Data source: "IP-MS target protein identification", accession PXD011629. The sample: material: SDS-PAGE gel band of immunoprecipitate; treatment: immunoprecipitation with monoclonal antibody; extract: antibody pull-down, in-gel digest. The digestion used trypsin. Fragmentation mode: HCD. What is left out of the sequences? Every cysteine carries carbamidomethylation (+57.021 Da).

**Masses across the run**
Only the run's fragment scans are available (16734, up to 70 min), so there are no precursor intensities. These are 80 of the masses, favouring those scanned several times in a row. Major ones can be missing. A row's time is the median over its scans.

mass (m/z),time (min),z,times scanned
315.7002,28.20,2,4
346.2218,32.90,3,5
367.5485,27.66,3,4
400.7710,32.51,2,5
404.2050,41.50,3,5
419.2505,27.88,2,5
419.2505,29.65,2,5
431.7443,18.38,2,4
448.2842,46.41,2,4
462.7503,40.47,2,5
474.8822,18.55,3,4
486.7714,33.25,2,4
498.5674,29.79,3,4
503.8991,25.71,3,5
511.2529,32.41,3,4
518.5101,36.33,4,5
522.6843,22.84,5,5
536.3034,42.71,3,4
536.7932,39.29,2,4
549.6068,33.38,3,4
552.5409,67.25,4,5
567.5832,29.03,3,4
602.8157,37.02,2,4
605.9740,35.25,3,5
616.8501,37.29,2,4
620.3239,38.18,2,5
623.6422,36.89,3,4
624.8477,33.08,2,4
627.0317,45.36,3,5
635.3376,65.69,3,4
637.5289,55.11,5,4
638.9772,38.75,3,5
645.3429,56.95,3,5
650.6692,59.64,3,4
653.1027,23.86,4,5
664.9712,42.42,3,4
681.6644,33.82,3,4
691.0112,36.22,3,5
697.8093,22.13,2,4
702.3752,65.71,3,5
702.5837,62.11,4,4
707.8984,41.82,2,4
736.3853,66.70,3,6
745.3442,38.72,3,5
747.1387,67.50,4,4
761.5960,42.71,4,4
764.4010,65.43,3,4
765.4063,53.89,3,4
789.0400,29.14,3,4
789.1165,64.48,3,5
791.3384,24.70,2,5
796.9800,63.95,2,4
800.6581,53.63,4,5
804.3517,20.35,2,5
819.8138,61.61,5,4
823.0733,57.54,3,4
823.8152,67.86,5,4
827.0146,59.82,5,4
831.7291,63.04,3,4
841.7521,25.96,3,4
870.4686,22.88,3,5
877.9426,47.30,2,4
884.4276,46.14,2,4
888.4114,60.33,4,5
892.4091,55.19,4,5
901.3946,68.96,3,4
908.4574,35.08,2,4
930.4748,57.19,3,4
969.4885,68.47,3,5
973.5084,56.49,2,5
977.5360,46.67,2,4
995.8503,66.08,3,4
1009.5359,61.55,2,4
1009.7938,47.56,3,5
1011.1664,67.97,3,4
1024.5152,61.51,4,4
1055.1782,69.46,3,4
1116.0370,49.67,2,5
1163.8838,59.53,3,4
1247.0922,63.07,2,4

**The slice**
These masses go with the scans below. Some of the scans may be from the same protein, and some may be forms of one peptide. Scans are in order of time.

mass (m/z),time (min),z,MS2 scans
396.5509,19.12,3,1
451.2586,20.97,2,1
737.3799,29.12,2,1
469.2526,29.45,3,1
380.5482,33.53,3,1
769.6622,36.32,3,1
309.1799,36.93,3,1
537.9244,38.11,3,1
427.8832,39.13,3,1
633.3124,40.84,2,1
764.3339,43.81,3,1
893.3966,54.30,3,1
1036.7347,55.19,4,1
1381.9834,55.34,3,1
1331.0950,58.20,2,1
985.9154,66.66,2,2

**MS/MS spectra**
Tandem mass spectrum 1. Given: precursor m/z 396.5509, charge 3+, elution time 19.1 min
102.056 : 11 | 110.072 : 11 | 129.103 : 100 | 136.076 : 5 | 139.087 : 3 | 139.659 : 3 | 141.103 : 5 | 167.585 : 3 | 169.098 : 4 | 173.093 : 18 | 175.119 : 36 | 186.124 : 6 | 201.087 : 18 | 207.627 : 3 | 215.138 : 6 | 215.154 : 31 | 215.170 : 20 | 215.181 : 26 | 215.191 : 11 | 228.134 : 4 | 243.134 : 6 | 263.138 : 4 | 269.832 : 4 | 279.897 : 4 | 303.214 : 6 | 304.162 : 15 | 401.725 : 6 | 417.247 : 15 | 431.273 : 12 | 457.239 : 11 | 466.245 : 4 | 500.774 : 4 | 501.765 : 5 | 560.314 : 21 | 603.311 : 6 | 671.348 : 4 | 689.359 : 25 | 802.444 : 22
Candidate peptides: {"GKAELEEQKR": "99%"}
Protein: Cingulin (CGN, Q9P2M7, Homo sapiens)
Annotation:
  175.119 y1
  689.359 y5
  802.444 y6
  560.314 y4
  431.273 y3
  457.239 y7-H2O(2+)
  102.056 imm E
  303.214 y2
  401.725 y6(2+)
  186.124 b2
  501.765 y8(2+)
  671.348 y5-H2O
  466.245 y7(2+)
  169.098 b2-NH3
  207.627 y3-NH3(2+)

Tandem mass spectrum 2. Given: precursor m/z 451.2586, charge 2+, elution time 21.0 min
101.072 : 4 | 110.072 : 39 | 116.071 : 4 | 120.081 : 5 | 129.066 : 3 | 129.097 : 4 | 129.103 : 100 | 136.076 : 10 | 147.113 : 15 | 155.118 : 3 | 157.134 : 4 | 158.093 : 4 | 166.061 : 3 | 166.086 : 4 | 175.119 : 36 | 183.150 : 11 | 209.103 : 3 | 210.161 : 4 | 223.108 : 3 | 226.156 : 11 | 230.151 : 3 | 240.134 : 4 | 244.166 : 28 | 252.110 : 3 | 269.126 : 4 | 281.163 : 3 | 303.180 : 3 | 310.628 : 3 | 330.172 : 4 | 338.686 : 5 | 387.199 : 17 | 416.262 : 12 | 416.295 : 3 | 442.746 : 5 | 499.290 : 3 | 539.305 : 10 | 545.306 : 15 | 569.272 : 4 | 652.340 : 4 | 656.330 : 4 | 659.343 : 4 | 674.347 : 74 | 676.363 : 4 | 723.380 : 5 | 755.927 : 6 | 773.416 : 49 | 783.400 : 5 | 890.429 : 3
Candidate peptides: {"KVEELQR": "99%"}
Protein: Cingulin (CGN, Q9P2M7, Homo sapiens) (or a close relative)
Annotation:
  674.347 y5
  773.416 y6
  175.119 y1
  545.306 y4
  416.262 y3
  442.746 precursor-NH3(2+)
  210.161 b2-H2O
  158.093 y1-NH3
  101.072 imm Q
  303.180 y2

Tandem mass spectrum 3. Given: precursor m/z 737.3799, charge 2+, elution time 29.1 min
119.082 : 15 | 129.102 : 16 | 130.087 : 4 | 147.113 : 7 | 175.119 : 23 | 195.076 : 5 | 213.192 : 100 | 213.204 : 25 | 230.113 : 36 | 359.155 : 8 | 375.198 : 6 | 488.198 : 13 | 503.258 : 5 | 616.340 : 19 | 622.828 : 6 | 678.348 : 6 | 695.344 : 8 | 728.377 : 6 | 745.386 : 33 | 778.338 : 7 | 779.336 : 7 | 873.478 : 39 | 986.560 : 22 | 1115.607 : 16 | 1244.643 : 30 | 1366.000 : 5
Candidate peptides: {"TQEELKELQAER": "99%"}
Protein: Cingulin (CGN, Q9P2M7, Homo sapiens)
Annotation:
  873.478 y7
  230.113 b2
  745.386 y6
  1244.643 y10
  175.119 y1
  986.560 y8
  616.340 y5
  1115.607 y9
  488.198 b4
  359.155 b3
  728.377 precursor-H2O(2+)
  622.828 y10(2+)
  678.348 y11-NH3(2+)
  375.198 y3
  503.258 y4

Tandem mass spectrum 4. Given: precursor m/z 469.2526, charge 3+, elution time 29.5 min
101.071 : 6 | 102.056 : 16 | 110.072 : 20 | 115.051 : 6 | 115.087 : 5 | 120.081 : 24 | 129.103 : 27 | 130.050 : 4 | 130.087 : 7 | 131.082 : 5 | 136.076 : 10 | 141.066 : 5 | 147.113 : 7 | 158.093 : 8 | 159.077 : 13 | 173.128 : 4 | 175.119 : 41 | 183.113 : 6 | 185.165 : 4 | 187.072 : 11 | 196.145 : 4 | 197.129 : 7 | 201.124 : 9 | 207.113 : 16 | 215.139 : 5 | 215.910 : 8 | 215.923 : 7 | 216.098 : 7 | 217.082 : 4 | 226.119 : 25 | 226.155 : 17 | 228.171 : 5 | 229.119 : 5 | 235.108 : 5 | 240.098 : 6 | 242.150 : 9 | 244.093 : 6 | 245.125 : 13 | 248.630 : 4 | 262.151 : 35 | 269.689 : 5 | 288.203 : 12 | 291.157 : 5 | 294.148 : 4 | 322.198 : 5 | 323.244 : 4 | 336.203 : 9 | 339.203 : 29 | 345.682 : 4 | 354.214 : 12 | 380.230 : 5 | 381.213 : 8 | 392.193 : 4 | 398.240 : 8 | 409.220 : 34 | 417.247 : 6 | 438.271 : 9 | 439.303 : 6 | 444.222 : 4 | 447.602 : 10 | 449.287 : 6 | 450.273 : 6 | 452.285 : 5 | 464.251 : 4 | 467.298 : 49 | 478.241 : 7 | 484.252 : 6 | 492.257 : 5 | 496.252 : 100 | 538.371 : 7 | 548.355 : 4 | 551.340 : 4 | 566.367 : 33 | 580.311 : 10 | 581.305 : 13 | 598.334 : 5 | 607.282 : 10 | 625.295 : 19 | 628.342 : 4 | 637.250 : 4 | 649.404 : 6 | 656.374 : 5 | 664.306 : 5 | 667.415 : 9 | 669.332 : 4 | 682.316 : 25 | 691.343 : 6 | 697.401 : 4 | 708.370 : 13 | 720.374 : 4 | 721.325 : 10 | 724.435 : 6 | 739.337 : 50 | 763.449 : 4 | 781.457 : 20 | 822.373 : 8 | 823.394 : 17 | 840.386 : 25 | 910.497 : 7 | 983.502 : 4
Candidate peptides: {"KPQLVTGGESFSR": "99%"}
Protein: Phospholipase ABHD3 (ABHD3, Q8WU67, Homo sapiens)
Annotation:
  496.252 y4
  739.337 y7
  467.298 b4
  175.119 y1
  262.151 y2
  409.220 y3
  566.367 b5
  339.203 int. PQL
  682.316 y6
  840.386 y8
  226.119 int. PQ
  120.081 imm F
  781.457 b8
  625.295 y5
  226.155 b2
  102.056 imm E
  207.113 int. SF-CO
  159.077 int. TG
  245.125 y2-NH3
  354.214 b3
  187.072 int. GE
  721.325 y7-H2O
  607.282 y5-H2O
  336.203 b3-H2O
  242.150 int. QL
  438.271 int. PQLV
  201.124 int. VT
  667.415 b6
  822.373 y8-H2O
  158.093 y1-NH3
  910.497 b9
  478.241 y4-H2O
  538.371 a5
  216.098 int. TGG
  101.071 imm Q
  649.404 b6-H2O
  244.093 int. GGE
  115.051 int. GG
  724.435 b7
  439.303 a4
  449.287 b4-H2O
  183.113 int. VT-H2O
  450.273 b4-NH3
  141.066 int. TG-H2O
  131.082 int. TG-CO
  235.108 int. SF
  664.306 y6-H2O
  548.355 b5-H2O
  248.630 y4(2+)
  392.193 y3-NH3
  217.082 int. ES
  763.449 b8-H2O
  173.128 int. VT-CO

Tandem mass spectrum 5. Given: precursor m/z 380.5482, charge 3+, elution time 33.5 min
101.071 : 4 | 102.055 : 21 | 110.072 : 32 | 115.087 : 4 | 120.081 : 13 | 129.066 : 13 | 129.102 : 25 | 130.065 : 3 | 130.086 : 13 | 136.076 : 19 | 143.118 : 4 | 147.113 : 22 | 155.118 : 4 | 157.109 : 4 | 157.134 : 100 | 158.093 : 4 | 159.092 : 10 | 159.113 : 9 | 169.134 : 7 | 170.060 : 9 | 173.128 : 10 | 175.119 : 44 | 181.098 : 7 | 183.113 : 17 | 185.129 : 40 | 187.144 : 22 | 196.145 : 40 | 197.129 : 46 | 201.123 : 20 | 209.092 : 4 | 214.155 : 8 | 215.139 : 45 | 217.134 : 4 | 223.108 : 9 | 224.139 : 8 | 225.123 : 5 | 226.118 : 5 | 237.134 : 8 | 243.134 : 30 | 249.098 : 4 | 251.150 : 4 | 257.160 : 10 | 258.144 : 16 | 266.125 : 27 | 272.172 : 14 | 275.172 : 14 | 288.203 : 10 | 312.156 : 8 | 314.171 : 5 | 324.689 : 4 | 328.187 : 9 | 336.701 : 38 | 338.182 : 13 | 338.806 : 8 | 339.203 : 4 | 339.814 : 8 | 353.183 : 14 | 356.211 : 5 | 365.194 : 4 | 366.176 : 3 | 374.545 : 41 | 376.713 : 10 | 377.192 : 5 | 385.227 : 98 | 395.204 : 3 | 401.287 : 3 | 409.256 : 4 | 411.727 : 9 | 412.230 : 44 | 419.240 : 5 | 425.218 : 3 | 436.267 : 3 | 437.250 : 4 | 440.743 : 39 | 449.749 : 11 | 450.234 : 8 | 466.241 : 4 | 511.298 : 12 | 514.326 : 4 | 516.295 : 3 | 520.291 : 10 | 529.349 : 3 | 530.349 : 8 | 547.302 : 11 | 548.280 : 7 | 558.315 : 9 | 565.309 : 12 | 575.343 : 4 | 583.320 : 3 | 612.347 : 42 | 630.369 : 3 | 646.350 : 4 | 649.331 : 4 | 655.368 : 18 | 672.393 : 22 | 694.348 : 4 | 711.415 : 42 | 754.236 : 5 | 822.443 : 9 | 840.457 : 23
Candidate peptides: {"QIEPPFRPR": "99%"}
Protein: Protein kinase C eta type (PRKCH, P24723, Homo sapiens)
Annotation:
  385.227 y6(2+)
  175.119 y1
  374.545 precursor-H2O(3+)
  440.743 y7-H2O(2+)
  336.701 y5(2+)
  672.393 y5
  102.055 imm E
  655.368 y5-NH3
  353.183 b3-H2O
  272.172 y2
  120.081 imm F
  449.749 y7(2+)
  376.713 y6-NH3(2+)
  328.187 y5-NH3(2+)
  558.315 y4-NH3
  224.139 b2-H2O
  450.234 b4-H2O
  214.155 a2
  225.123 b2-NH3
  101.071 a1
  575.343 y4
  157.109 y1-H2O
  158.093 y1-NH3

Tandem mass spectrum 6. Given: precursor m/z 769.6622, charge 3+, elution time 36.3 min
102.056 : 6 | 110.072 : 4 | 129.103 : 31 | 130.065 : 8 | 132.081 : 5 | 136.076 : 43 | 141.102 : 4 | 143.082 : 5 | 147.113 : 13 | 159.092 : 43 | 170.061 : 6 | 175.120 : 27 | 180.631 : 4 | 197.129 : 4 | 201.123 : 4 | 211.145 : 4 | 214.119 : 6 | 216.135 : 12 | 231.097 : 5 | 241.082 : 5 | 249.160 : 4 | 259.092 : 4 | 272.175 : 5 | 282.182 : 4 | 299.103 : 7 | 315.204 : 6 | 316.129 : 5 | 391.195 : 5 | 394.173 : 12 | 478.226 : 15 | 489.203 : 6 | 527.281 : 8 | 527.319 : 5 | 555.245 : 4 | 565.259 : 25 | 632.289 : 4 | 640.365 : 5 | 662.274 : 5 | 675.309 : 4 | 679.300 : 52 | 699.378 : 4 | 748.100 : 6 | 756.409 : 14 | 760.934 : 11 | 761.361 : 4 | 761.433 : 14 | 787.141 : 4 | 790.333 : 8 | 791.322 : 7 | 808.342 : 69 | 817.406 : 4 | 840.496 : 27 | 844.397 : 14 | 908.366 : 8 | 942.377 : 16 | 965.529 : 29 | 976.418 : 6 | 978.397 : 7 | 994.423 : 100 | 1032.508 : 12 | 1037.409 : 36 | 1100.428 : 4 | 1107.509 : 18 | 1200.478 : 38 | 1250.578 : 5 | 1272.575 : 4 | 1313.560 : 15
Candidate peptides: {"SKTEADM(ox)EEYIWENSSSER": "99%"}
Protein: Small ribosomal subunit protein mS35 (MRPS35, P82673, Homo sapiens)
Annotation:
  994.423 y8
  808.342 y7
  679.300 y6
  159.092 b3(2+)
  136.076 imm Y
  1200.478 b10
  1037.409 b9
  175.120 y1
  565.259 y5
  1107.509 y9
  478.226 y4
  1313.560 b11
  216.135 b2
  908.366 b8
  790.333 y7-H2O
  791.322 y7-NH3
  976.418 y8-H2O
  102.056 imm E
  489.203 y8-NH3(2+)
  391.195 y3
  316.129 int. WE
  662.274 y6-NH3
  241.082 int. EE-H2O
  231.097 int. TE
  632.289 b6
  259.092 int. EE

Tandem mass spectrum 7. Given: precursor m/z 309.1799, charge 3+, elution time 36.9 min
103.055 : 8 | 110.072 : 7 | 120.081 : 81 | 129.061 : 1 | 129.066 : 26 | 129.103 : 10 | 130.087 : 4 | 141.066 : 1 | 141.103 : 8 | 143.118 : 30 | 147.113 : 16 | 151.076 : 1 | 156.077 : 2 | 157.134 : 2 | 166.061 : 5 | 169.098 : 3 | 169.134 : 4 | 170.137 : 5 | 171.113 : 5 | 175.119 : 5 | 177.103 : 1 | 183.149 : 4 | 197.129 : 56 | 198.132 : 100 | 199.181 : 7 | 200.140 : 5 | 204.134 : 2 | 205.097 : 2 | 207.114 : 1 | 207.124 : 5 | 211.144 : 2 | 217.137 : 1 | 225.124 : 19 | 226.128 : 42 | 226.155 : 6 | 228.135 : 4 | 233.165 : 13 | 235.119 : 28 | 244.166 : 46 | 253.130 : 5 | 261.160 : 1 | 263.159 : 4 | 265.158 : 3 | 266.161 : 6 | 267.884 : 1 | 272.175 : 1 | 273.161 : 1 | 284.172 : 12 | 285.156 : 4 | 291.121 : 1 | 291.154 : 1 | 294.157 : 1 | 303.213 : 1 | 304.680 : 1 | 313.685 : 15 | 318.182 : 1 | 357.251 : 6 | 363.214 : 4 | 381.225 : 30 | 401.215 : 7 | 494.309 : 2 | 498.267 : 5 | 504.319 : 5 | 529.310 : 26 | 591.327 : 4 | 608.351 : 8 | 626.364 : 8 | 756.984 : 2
Candidate peptides: {"FGINIPHK": "99%"}
Protein: Protein kinase C eta type (PRKCH, P24723, Homo sapiens)
Annotation:
  120.081 imm F
  381.225 y3
  147.113 y1
  284.172 y2
  129.103 y1-H2O
  608.351 y5
  110.072 imm H
  266.161 y2-H2O
  363.214 y3-H2O
  285.156 int. GIN
  130.087 y1-NH3
  591.327 y5-NH3
  494.309 y4
  205.097 b2
  304.680 y5(2+)
  177.103 a2
  318.182 b3

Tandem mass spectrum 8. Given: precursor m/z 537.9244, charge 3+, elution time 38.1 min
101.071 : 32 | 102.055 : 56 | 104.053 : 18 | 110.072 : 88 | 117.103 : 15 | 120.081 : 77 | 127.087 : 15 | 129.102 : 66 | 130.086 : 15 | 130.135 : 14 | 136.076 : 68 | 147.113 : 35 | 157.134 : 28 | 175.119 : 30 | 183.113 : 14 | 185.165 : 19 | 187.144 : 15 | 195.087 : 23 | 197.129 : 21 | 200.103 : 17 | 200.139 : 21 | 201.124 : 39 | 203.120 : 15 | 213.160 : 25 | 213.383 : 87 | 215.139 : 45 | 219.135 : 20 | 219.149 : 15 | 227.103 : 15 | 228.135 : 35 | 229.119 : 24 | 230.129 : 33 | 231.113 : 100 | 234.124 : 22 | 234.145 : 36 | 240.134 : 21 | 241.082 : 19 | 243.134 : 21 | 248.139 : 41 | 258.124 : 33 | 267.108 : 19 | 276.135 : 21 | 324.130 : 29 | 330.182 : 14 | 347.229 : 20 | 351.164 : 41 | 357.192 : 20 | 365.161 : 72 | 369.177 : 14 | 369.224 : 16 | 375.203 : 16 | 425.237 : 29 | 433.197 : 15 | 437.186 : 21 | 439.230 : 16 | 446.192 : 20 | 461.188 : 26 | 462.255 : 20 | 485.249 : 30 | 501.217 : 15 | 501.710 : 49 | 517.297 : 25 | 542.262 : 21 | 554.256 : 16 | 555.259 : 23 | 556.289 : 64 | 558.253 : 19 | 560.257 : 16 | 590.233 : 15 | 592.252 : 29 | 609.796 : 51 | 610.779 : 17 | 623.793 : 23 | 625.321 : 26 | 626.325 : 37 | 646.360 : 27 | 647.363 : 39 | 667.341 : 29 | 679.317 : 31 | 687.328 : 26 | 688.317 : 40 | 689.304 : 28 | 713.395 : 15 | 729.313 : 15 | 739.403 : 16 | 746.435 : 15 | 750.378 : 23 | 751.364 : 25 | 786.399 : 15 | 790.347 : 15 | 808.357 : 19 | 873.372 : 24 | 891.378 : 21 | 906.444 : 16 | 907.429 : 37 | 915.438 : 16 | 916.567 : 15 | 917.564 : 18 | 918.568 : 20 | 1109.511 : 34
Candidate peptides: {"QFVQAMVEHGHELS": "99%"}
Protein: Phospholipase ABHD3 (ABHD3, Q8WU67, Homo sapiens)
Annotation:
  110.072 imm H
  120.081 imm F
  556.289 b5-H2O
  102.055 imm E
  248.139 a2
  688.317 b6-NH3
  201.124 y2-H2O
  907.429 y8
  1109.511 y10
  258.124 b2-H2O
  101.071 a1
  679.317 y6
  485.249 b4-H2O
  324.130 int. EHG
  687.328 b6-H2O
  461.188 int. EHGH
  555.259 y10(2+)
  623.793 b11-H2O(2+)
  276.135 b2
  542.262 y5
  219.135 y2
  357.192 b3-H2O
  808.357 y7
  104.053 imm M
  610.779 y11-NH3(2+)
  375.203 b3
  915.438 b8-H2O
  790.347 y7-H2O
  786.399 b7-H2O

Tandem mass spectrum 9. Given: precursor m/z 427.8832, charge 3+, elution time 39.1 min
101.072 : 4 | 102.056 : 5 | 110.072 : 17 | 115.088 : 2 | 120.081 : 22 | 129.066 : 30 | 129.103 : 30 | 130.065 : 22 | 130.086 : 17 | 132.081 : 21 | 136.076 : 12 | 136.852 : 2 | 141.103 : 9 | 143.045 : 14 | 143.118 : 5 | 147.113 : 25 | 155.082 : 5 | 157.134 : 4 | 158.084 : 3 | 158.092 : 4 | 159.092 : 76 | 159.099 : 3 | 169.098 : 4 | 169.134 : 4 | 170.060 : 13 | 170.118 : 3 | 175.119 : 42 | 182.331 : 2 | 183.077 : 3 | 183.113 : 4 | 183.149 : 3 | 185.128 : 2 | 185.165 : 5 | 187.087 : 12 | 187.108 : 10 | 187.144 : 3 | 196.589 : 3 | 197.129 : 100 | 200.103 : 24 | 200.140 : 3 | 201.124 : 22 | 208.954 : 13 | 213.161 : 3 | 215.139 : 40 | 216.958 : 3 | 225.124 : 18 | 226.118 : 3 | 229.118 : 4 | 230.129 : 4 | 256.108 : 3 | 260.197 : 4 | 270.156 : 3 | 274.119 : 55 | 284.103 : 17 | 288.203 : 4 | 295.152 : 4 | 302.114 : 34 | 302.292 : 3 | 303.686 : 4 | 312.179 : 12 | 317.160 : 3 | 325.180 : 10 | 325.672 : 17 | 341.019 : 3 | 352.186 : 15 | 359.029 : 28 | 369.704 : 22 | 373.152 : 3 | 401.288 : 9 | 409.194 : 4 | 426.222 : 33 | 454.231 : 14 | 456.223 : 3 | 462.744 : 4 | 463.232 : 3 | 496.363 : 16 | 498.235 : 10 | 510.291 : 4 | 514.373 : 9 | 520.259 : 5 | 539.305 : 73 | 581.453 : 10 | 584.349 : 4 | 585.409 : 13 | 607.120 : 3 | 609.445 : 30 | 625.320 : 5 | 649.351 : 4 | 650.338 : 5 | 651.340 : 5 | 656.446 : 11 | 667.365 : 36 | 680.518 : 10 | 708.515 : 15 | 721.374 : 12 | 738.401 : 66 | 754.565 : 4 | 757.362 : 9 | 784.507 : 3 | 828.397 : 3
Candidate peptides: {"EIDWAQLNHR": "99%"}
Protein: Protein kinase C eta type (PRKCH, P24723, Homo sapiens)
Annotation:
  159.092 imm W
  539.305 y4
  738.401 y6
  175.119 y1
  215.139 a2
  667.365 y5
  426.222 y3
  369.704 y6(2+)
  225.124 b2-H2O
  325.672 y5-NH3(2+)
  110.072 imm H
  454.231 y7-NH3(2+)
  312.179 y2
  721.374 y6-NH3
  520.259 y8(2+)
  650.338 y5-NH3
  102.056 a1
  462.744 y7(2+)
  409.194 y3-NH3
  158.092 y1-NH3
  295.152 y2-NH3
  101.072 imm Q
  373.152 int. DWA
  270.156 y4(2+)

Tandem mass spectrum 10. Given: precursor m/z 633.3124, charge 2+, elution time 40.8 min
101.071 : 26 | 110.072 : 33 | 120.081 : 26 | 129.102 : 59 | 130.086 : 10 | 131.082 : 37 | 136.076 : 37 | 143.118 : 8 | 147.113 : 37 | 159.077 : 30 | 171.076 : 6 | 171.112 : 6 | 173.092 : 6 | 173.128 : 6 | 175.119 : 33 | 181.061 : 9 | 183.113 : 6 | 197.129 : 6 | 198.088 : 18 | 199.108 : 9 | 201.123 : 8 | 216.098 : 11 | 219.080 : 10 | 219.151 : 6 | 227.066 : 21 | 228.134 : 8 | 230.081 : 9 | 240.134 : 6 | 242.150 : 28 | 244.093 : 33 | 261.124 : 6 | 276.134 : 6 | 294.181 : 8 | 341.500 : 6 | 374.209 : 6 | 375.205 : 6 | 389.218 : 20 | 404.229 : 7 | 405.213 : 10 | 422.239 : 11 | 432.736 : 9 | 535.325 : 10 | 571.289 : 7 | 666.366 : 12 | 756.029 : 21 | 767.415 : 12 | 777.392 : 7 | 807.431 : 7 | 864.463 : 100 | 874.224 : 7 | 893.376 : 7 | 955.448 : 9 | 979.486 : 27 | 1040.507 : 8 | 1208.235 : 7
Candidate peptides: {"SAQDPTMLQFK": "99%"}
Protein: Cingulin (CGN, Q9P2M7, Homo sapiens)
Annotation:
  864.463 y7
  129.102 y1-H2O
  147.113 y1
  131.082 a2
  159.077 b2
  979.486 y8
  120.081 imm F
  101.071 imm Q
  389.218 int. LQF
  666.366 y5
  767.415 y6
  422.239 y3
  405.213 y3-NH3
  535.325 y4
  130.086 y1-NH3
  432.736 y7(2+)
  294.181 y2
  571.289 int. PTMLQ
  404.229 y3-H2O
  375.205 y6-H2O(2+)

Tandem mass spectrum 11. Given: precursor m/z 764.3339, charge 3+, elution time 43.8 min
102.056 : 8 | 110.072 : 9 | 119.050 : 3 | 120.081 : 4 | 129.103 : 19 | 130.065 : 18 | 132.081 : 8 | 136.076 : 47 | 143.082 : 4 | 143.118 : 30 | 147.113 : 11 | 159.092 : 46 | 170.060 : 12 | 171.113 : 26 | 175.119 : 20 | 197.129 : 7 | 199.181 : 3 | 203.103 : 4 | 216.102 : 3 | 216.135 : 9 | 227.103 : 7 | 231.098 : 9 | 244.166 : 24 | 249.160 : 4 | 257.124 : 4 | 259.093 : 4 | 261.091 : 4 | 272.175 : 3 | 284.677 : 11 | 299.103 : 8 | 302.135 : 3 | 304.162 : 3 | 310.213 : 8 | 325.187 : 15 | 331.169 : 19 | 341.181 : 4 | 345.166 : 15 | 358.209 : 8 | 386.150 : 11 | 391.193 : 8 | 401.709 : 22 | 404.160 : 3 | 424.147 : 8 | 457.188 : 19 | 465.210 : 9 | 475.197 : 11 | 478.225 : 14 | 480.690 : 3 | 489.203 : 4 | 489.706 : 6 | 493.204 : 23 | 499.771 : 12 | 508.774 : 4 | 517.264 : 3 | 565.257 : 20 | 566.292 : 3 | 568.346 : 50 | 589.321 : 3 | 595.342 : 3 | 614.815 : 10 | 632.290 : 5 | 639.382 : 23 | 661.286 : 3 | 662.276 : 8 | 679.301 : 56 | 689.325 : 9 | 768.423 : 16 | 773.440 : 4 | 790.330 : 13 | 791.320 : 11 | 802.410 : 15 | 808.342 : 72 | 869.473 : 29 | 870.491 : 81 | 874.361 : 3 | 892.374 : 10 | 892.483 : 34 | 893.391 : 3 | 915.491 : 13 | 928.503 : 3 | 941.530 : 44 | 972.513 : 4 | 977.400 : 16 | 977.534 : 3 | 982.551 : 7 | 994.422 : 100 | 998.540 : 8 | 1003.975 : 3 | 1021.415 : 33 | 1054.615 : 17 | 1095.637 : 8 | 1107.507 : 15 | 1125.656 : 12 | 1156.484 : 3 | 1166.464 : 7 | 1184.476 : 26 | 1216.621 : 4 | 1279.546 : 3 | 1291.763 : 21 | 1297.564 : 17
Compared with scan 6, the neutral mass is about 15.98 Da lighter. Recurring here: that scan's y1, y3, y4, y5, y6, y7, y8 and y9. Shifted by that mass: that scan's b8 to 892.374, b9 to 1021.415, b10 to 1184.476, b11 to 1297.564.
Candidate peptides: {"SKTEADMEEYIWENSSSER": "99%"}
Protein: Small ribosomal subunit protein mS35 (MRPS35, P82673, Homo sapiens)
Annotation:
  994.422 y8
  808.342 y7
  679.301 y6
  136.076 imm Y
  159.092 b3(2+)
  1021.415 b9
  1184.476 b10
  175.119 y1
  565.257 y5
  1297.564 b11
  977.400 y8-NH3
  1107.507 y9
  478.225 y4
  790.330 y7-H2O
  791.320 y7-NH3
  892.374 b8
  216.135 b2
  391.193 y3
  102.056 imm E
  662.276 y6-NH3
  1166.464 b10-H2O
  632.290 b6
  489.203 y8-NH3(2+)
  304.162 y2
  874.361 b8-H2O
  517.264 b5
  302.135 int. TEA
  661.286 y6-H2O
  1156.484 a10
  1279.546 b11-H2O

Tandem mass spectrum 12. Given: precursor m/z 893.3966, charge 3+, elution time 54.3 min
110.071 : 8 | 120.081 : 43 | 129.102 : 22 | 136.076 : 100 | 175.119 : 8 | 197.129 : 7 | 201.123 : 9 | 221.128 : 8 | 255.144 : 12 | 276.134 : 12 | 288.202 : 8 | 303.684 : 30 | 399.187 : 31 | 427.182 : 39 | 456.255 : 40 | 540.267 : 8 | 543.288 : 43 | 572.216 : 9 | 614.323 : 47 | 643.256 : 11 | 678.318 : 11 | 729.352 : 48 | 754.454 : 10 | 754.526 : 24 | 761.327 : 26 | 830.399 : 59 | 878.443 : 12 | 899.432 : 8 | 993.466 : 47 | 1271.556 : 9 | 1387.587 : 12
Candidate peptides: {"FTSVM(ox)FGYQTIDDYYTDASPSPR via the M+1 peak": "90%"}
Protein: Phospholipase ABHD3 (ABHD3, Q8WU67, Homo sapiens)
Annotation:
  136.076 imm Y
  830.399 y8
  729.352 y7
  614.323 y6
  993.466 y9
  120.081 imm F
  543.288 y5
  456.255 y4
  255.144 y2-NH3
  1271.556 y11
  175.119 y1
  221.128 a2

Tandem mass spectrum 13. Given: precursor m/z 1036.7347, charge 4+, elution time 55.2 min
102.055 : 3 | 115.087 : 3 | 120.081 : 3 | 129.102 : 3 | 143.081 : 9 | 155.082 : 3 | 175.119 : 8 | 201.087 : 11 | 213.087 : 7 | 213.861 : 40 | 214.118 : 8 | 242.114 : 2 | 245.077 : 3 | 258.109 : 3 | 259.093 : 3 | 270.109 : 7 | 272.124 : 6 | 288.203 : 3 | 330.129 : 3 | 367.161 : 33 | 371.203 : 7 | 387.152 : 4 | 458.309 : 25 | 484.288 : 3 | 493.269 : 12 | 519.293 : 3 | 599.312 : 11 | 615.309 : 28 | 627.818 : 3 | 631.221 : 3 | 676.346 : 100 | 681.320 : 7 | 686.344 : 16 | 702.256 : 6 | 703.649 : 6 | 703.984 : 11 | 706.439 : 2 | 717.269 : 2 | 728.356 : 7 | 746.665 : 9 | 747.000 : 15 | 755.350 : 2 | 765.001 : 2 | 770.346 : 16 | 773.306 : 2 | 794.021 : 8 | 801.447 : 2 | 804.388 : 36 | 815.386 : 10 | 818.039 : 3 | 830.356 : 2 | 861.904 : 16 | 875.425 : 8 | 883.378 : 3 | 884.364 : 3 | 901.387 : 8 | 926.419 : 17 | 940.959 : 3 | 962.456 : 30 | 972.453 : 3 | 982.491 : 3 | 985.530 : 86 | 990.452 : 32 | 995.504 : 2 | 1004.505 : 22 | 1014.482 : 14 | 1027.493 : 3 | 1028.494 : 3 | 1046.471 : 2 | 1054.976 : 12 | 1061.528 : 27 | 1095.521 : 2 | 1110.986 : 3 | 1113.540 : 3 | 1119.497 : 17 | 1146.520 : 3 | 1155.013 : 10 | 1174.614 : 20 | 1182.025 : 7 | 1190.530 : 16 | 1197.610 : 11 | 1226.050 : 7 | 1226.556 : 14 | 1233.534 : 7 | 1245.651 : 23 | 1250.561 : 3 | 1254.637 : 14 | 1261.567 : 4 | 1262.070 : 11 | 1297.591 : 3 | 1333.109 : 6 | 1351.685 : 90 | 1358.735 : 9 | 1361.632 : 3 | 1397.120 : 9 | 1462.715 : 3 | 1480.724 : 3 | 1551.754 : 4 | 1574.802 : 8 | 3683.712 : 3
Candidate peptides: {"RVDIDEFDENKFVDEQEEAAAAAAEPGPDPSEVDGLLR": "99%"}
Protein: Actin-related protein 2/3 complex subunit 5-like protein (ARPC5L, Q9BPX5, Homo sapiens)
Annotation:
  676.346 y13(2+)
  1351.685 y13
  985.530 y9
  804.388 b13(2+)
  367.161 int. PGPD
  990.452 b8
  962.456 a8
  458.309 y4
  926.419 b15(2+)
  1119.497 b9
  861.904 b14(2+)
  770.346 b19(3+)
  1190.530 b20(2+)
  747.000 b18(3+) 13C
  1226.556 b21(2+) 13C
  1254.637 y12
  1054.976 b17(2+)
  493.269 y9(2+)
  1197.610 y11
  599.312 b5
  201.087 int. EA
  703.984 b17(3+) 13C
  1262.070 b22(2+) 13C
  1155.013 b19(2+)
  143.081 int. AA
  1397.120 b25(2+)
  746.665 b18(3+)
  794.021 b20(3+)
  875.425 b7
  175.119 y1
  214.118 int. AAA
  1233.534 b10
  1182.025 b20-NH3(2+)
  270.109 int. GPD
  728.356 b6
  681.320 b11(2+)
  1226.050 b21(2+)
  213.087 int. PD
  371.203 b3
  703.649 b17(3+)
  272.124 int. EAA
  387.152 int. EQE
  1261.567 b22(2+)
  1551.754 y15
  627.818 y12(2+)
  102.055 imm E
  245.077 int. DE
  1480.724 y14
  115.087 int. AA-CO
  288.203 y2
  1361.632 b11
  330.129 int. EEA
  155.082 int. PG
  258.109 int. EQ
  484.288 b4
  1110.986 b18-NH3(2+)
  1462.715 y14-H2O
  259.093 int. EE
  801.447 y7

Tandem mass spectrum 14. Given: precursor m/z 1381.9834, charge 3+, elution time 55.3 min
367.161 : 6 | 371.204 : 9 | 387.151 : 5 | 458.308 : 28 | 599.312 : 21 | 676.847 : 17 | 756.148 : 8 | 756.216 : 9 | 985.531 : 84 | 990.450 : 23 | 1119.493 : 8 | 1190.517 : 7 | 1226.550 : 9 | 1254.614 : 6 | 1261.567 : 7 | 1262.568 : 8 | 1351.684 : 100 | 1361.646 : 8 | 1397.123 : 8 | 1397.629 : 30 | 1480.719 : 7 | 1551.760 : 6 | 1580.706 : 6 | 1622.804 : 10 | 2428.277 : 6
Same neutral mass as scan 13, at another charge and at about the same time. Recurring here: scan 13's b20(2+), b22(2+), b25(2+), y4, y9, y13, y14 and y15.
Candidate peptides: {"RVDIDEFDENKFVDEQEEAAAAAAEPGPDPSEVDGLLR": "90%"}
Protein: Actin-related protein 2/3 complex subunit 5-like protein (ARPC5L, Q9BPX5, Homo sapiens)
Annotation:
  1351.684 y13
  985.531 y9
  458.308 y4
  990.450 b8
  599.312 b5
  1622.804 y16
  371.204 b3
  1397.123 b25(2+)
  1119.493 b9
  1361.646 b11
  1480.719 y14
  1190.517 b20(2+)
  1261.567 b22(2+)
  1551.760 y15
  367.161 int. PGPD
  387.151 int. EQE

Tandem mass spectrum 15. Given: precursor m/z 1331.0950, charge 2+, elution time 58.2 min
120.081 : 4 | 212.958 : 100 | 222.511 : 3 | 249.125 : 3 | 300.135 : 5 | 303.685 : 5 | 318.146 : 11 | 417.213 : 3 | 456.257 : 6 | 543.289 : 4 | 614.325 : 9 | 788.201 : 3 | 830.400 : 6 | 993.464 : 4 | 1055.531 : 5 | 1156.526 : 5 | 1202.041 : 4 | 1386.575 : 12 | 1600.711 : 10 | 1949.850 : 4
Candidate peptides: {"FTSVMFGYQTIDDYYTDASPSPR": "90%"}
Protein: Phospholipase ABHD3 (ABHD3, Q8WU67, Homo sapiens)
Annotation:
  1386.575 y12
  318.146 b3-H2O
  1600.711 y14
  614.325 y6
  830.400 y8
  456.257 y4
  1156.526 y10
  543.289 y5
  120.081 imm F
  993.464 y9
  417.213 b4-H2O
  249.125 b2

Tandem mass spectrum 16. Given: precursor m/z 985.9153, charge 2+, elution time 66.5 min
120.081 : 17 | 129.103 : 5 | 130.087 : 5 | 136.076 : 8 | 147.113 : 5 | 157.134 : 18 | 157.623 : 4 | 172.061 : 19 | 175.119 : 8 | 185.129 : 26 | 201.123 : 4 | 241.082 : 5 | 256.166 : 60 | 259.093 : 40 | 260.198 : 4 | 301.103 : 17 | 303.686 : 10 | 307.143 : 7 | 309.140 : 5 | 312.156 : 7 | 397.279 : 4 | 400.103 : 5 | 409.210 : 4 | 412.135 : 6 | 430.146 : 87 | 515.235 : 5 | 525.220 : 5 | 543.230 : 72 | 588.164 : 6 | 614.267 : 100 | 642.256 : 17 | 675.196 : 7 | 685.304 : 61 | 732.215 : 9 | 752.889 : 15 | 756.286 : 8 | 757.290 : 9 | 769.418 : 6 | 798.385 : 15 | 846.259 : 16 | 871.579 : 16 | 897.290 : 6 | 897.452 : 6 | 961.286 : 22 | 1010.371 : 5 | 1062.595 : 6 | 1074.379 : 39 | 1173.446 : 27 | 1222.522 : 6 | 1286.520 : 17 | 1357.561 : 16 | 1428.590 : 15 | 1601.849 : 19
Candidate peptides: no peptide assigned

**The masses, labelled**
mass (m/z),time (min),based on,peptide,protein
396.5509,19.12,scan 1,GKAELEEQKR,CGN
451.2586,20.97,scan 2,KVEELQR,CGN (or a close relative)
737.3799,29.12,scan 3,TQEELKELQAER,CGN
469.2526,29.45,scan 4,KPQLVTGGESFSR,ABHD3
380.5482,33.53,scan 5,QIEPPFRPR,PRKCH
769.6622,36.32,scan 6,SKTEADM(ox)EEYIWENSSSER,MRPS35
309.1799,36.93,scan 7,FGINIPHK,PRKCH
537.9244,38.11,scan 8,QFVQAMVEHGHELS,ABHD3
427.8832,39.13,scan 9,EIDWAQLNHR,PRKCH
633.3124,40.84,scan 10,SAQDPTMLQFK,CGN
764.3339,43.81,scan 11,SKTEADMEEYIWENSSSER,MRPS35
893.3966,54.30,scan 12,FTSVM(ox)FGYQTIDDYYTDASPSPR via the M+1 peak,ABHD3
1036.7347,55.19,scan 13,RVDIDEFDENKFVDEQEEAAAAAAEPGPDPSEVDGLLR,ARPC5L
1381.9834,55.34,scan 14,RVDIDEFDENKFVDEQEEAAAAAAEPGPDPSEVDGLLR,ARPC5L
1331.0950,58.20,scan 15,FTSVMFGYQTIDDYYTDASPSPR,ABHD3
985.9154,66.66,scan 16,unknown,-

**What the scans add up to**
- Scans 1, 2, 3 and 10: 4 peptides of Cingulin (CGN, Q9P2M7, Homo sapiens). These scans cover residues 283-293, 367-373, 637-648 and 836-845 of its 1203 residues. 1 of the peptides could also come from a close relative.
- Scans 4, 8, 12 and 15: 3 peptides of Phospholipase ABHD3 (ABHD3, Q8WU67, Homo sapiens). These scans cover residues 55-67, 308-330 and 396-409 of its 409 residues.
- Scans 5, 7 and 9: 3 peptides of Protein kinase C eta type (PRKCH, P24723, Homo sapiens). These scans cover residues 240-247 and 616-634 of its 683 residues.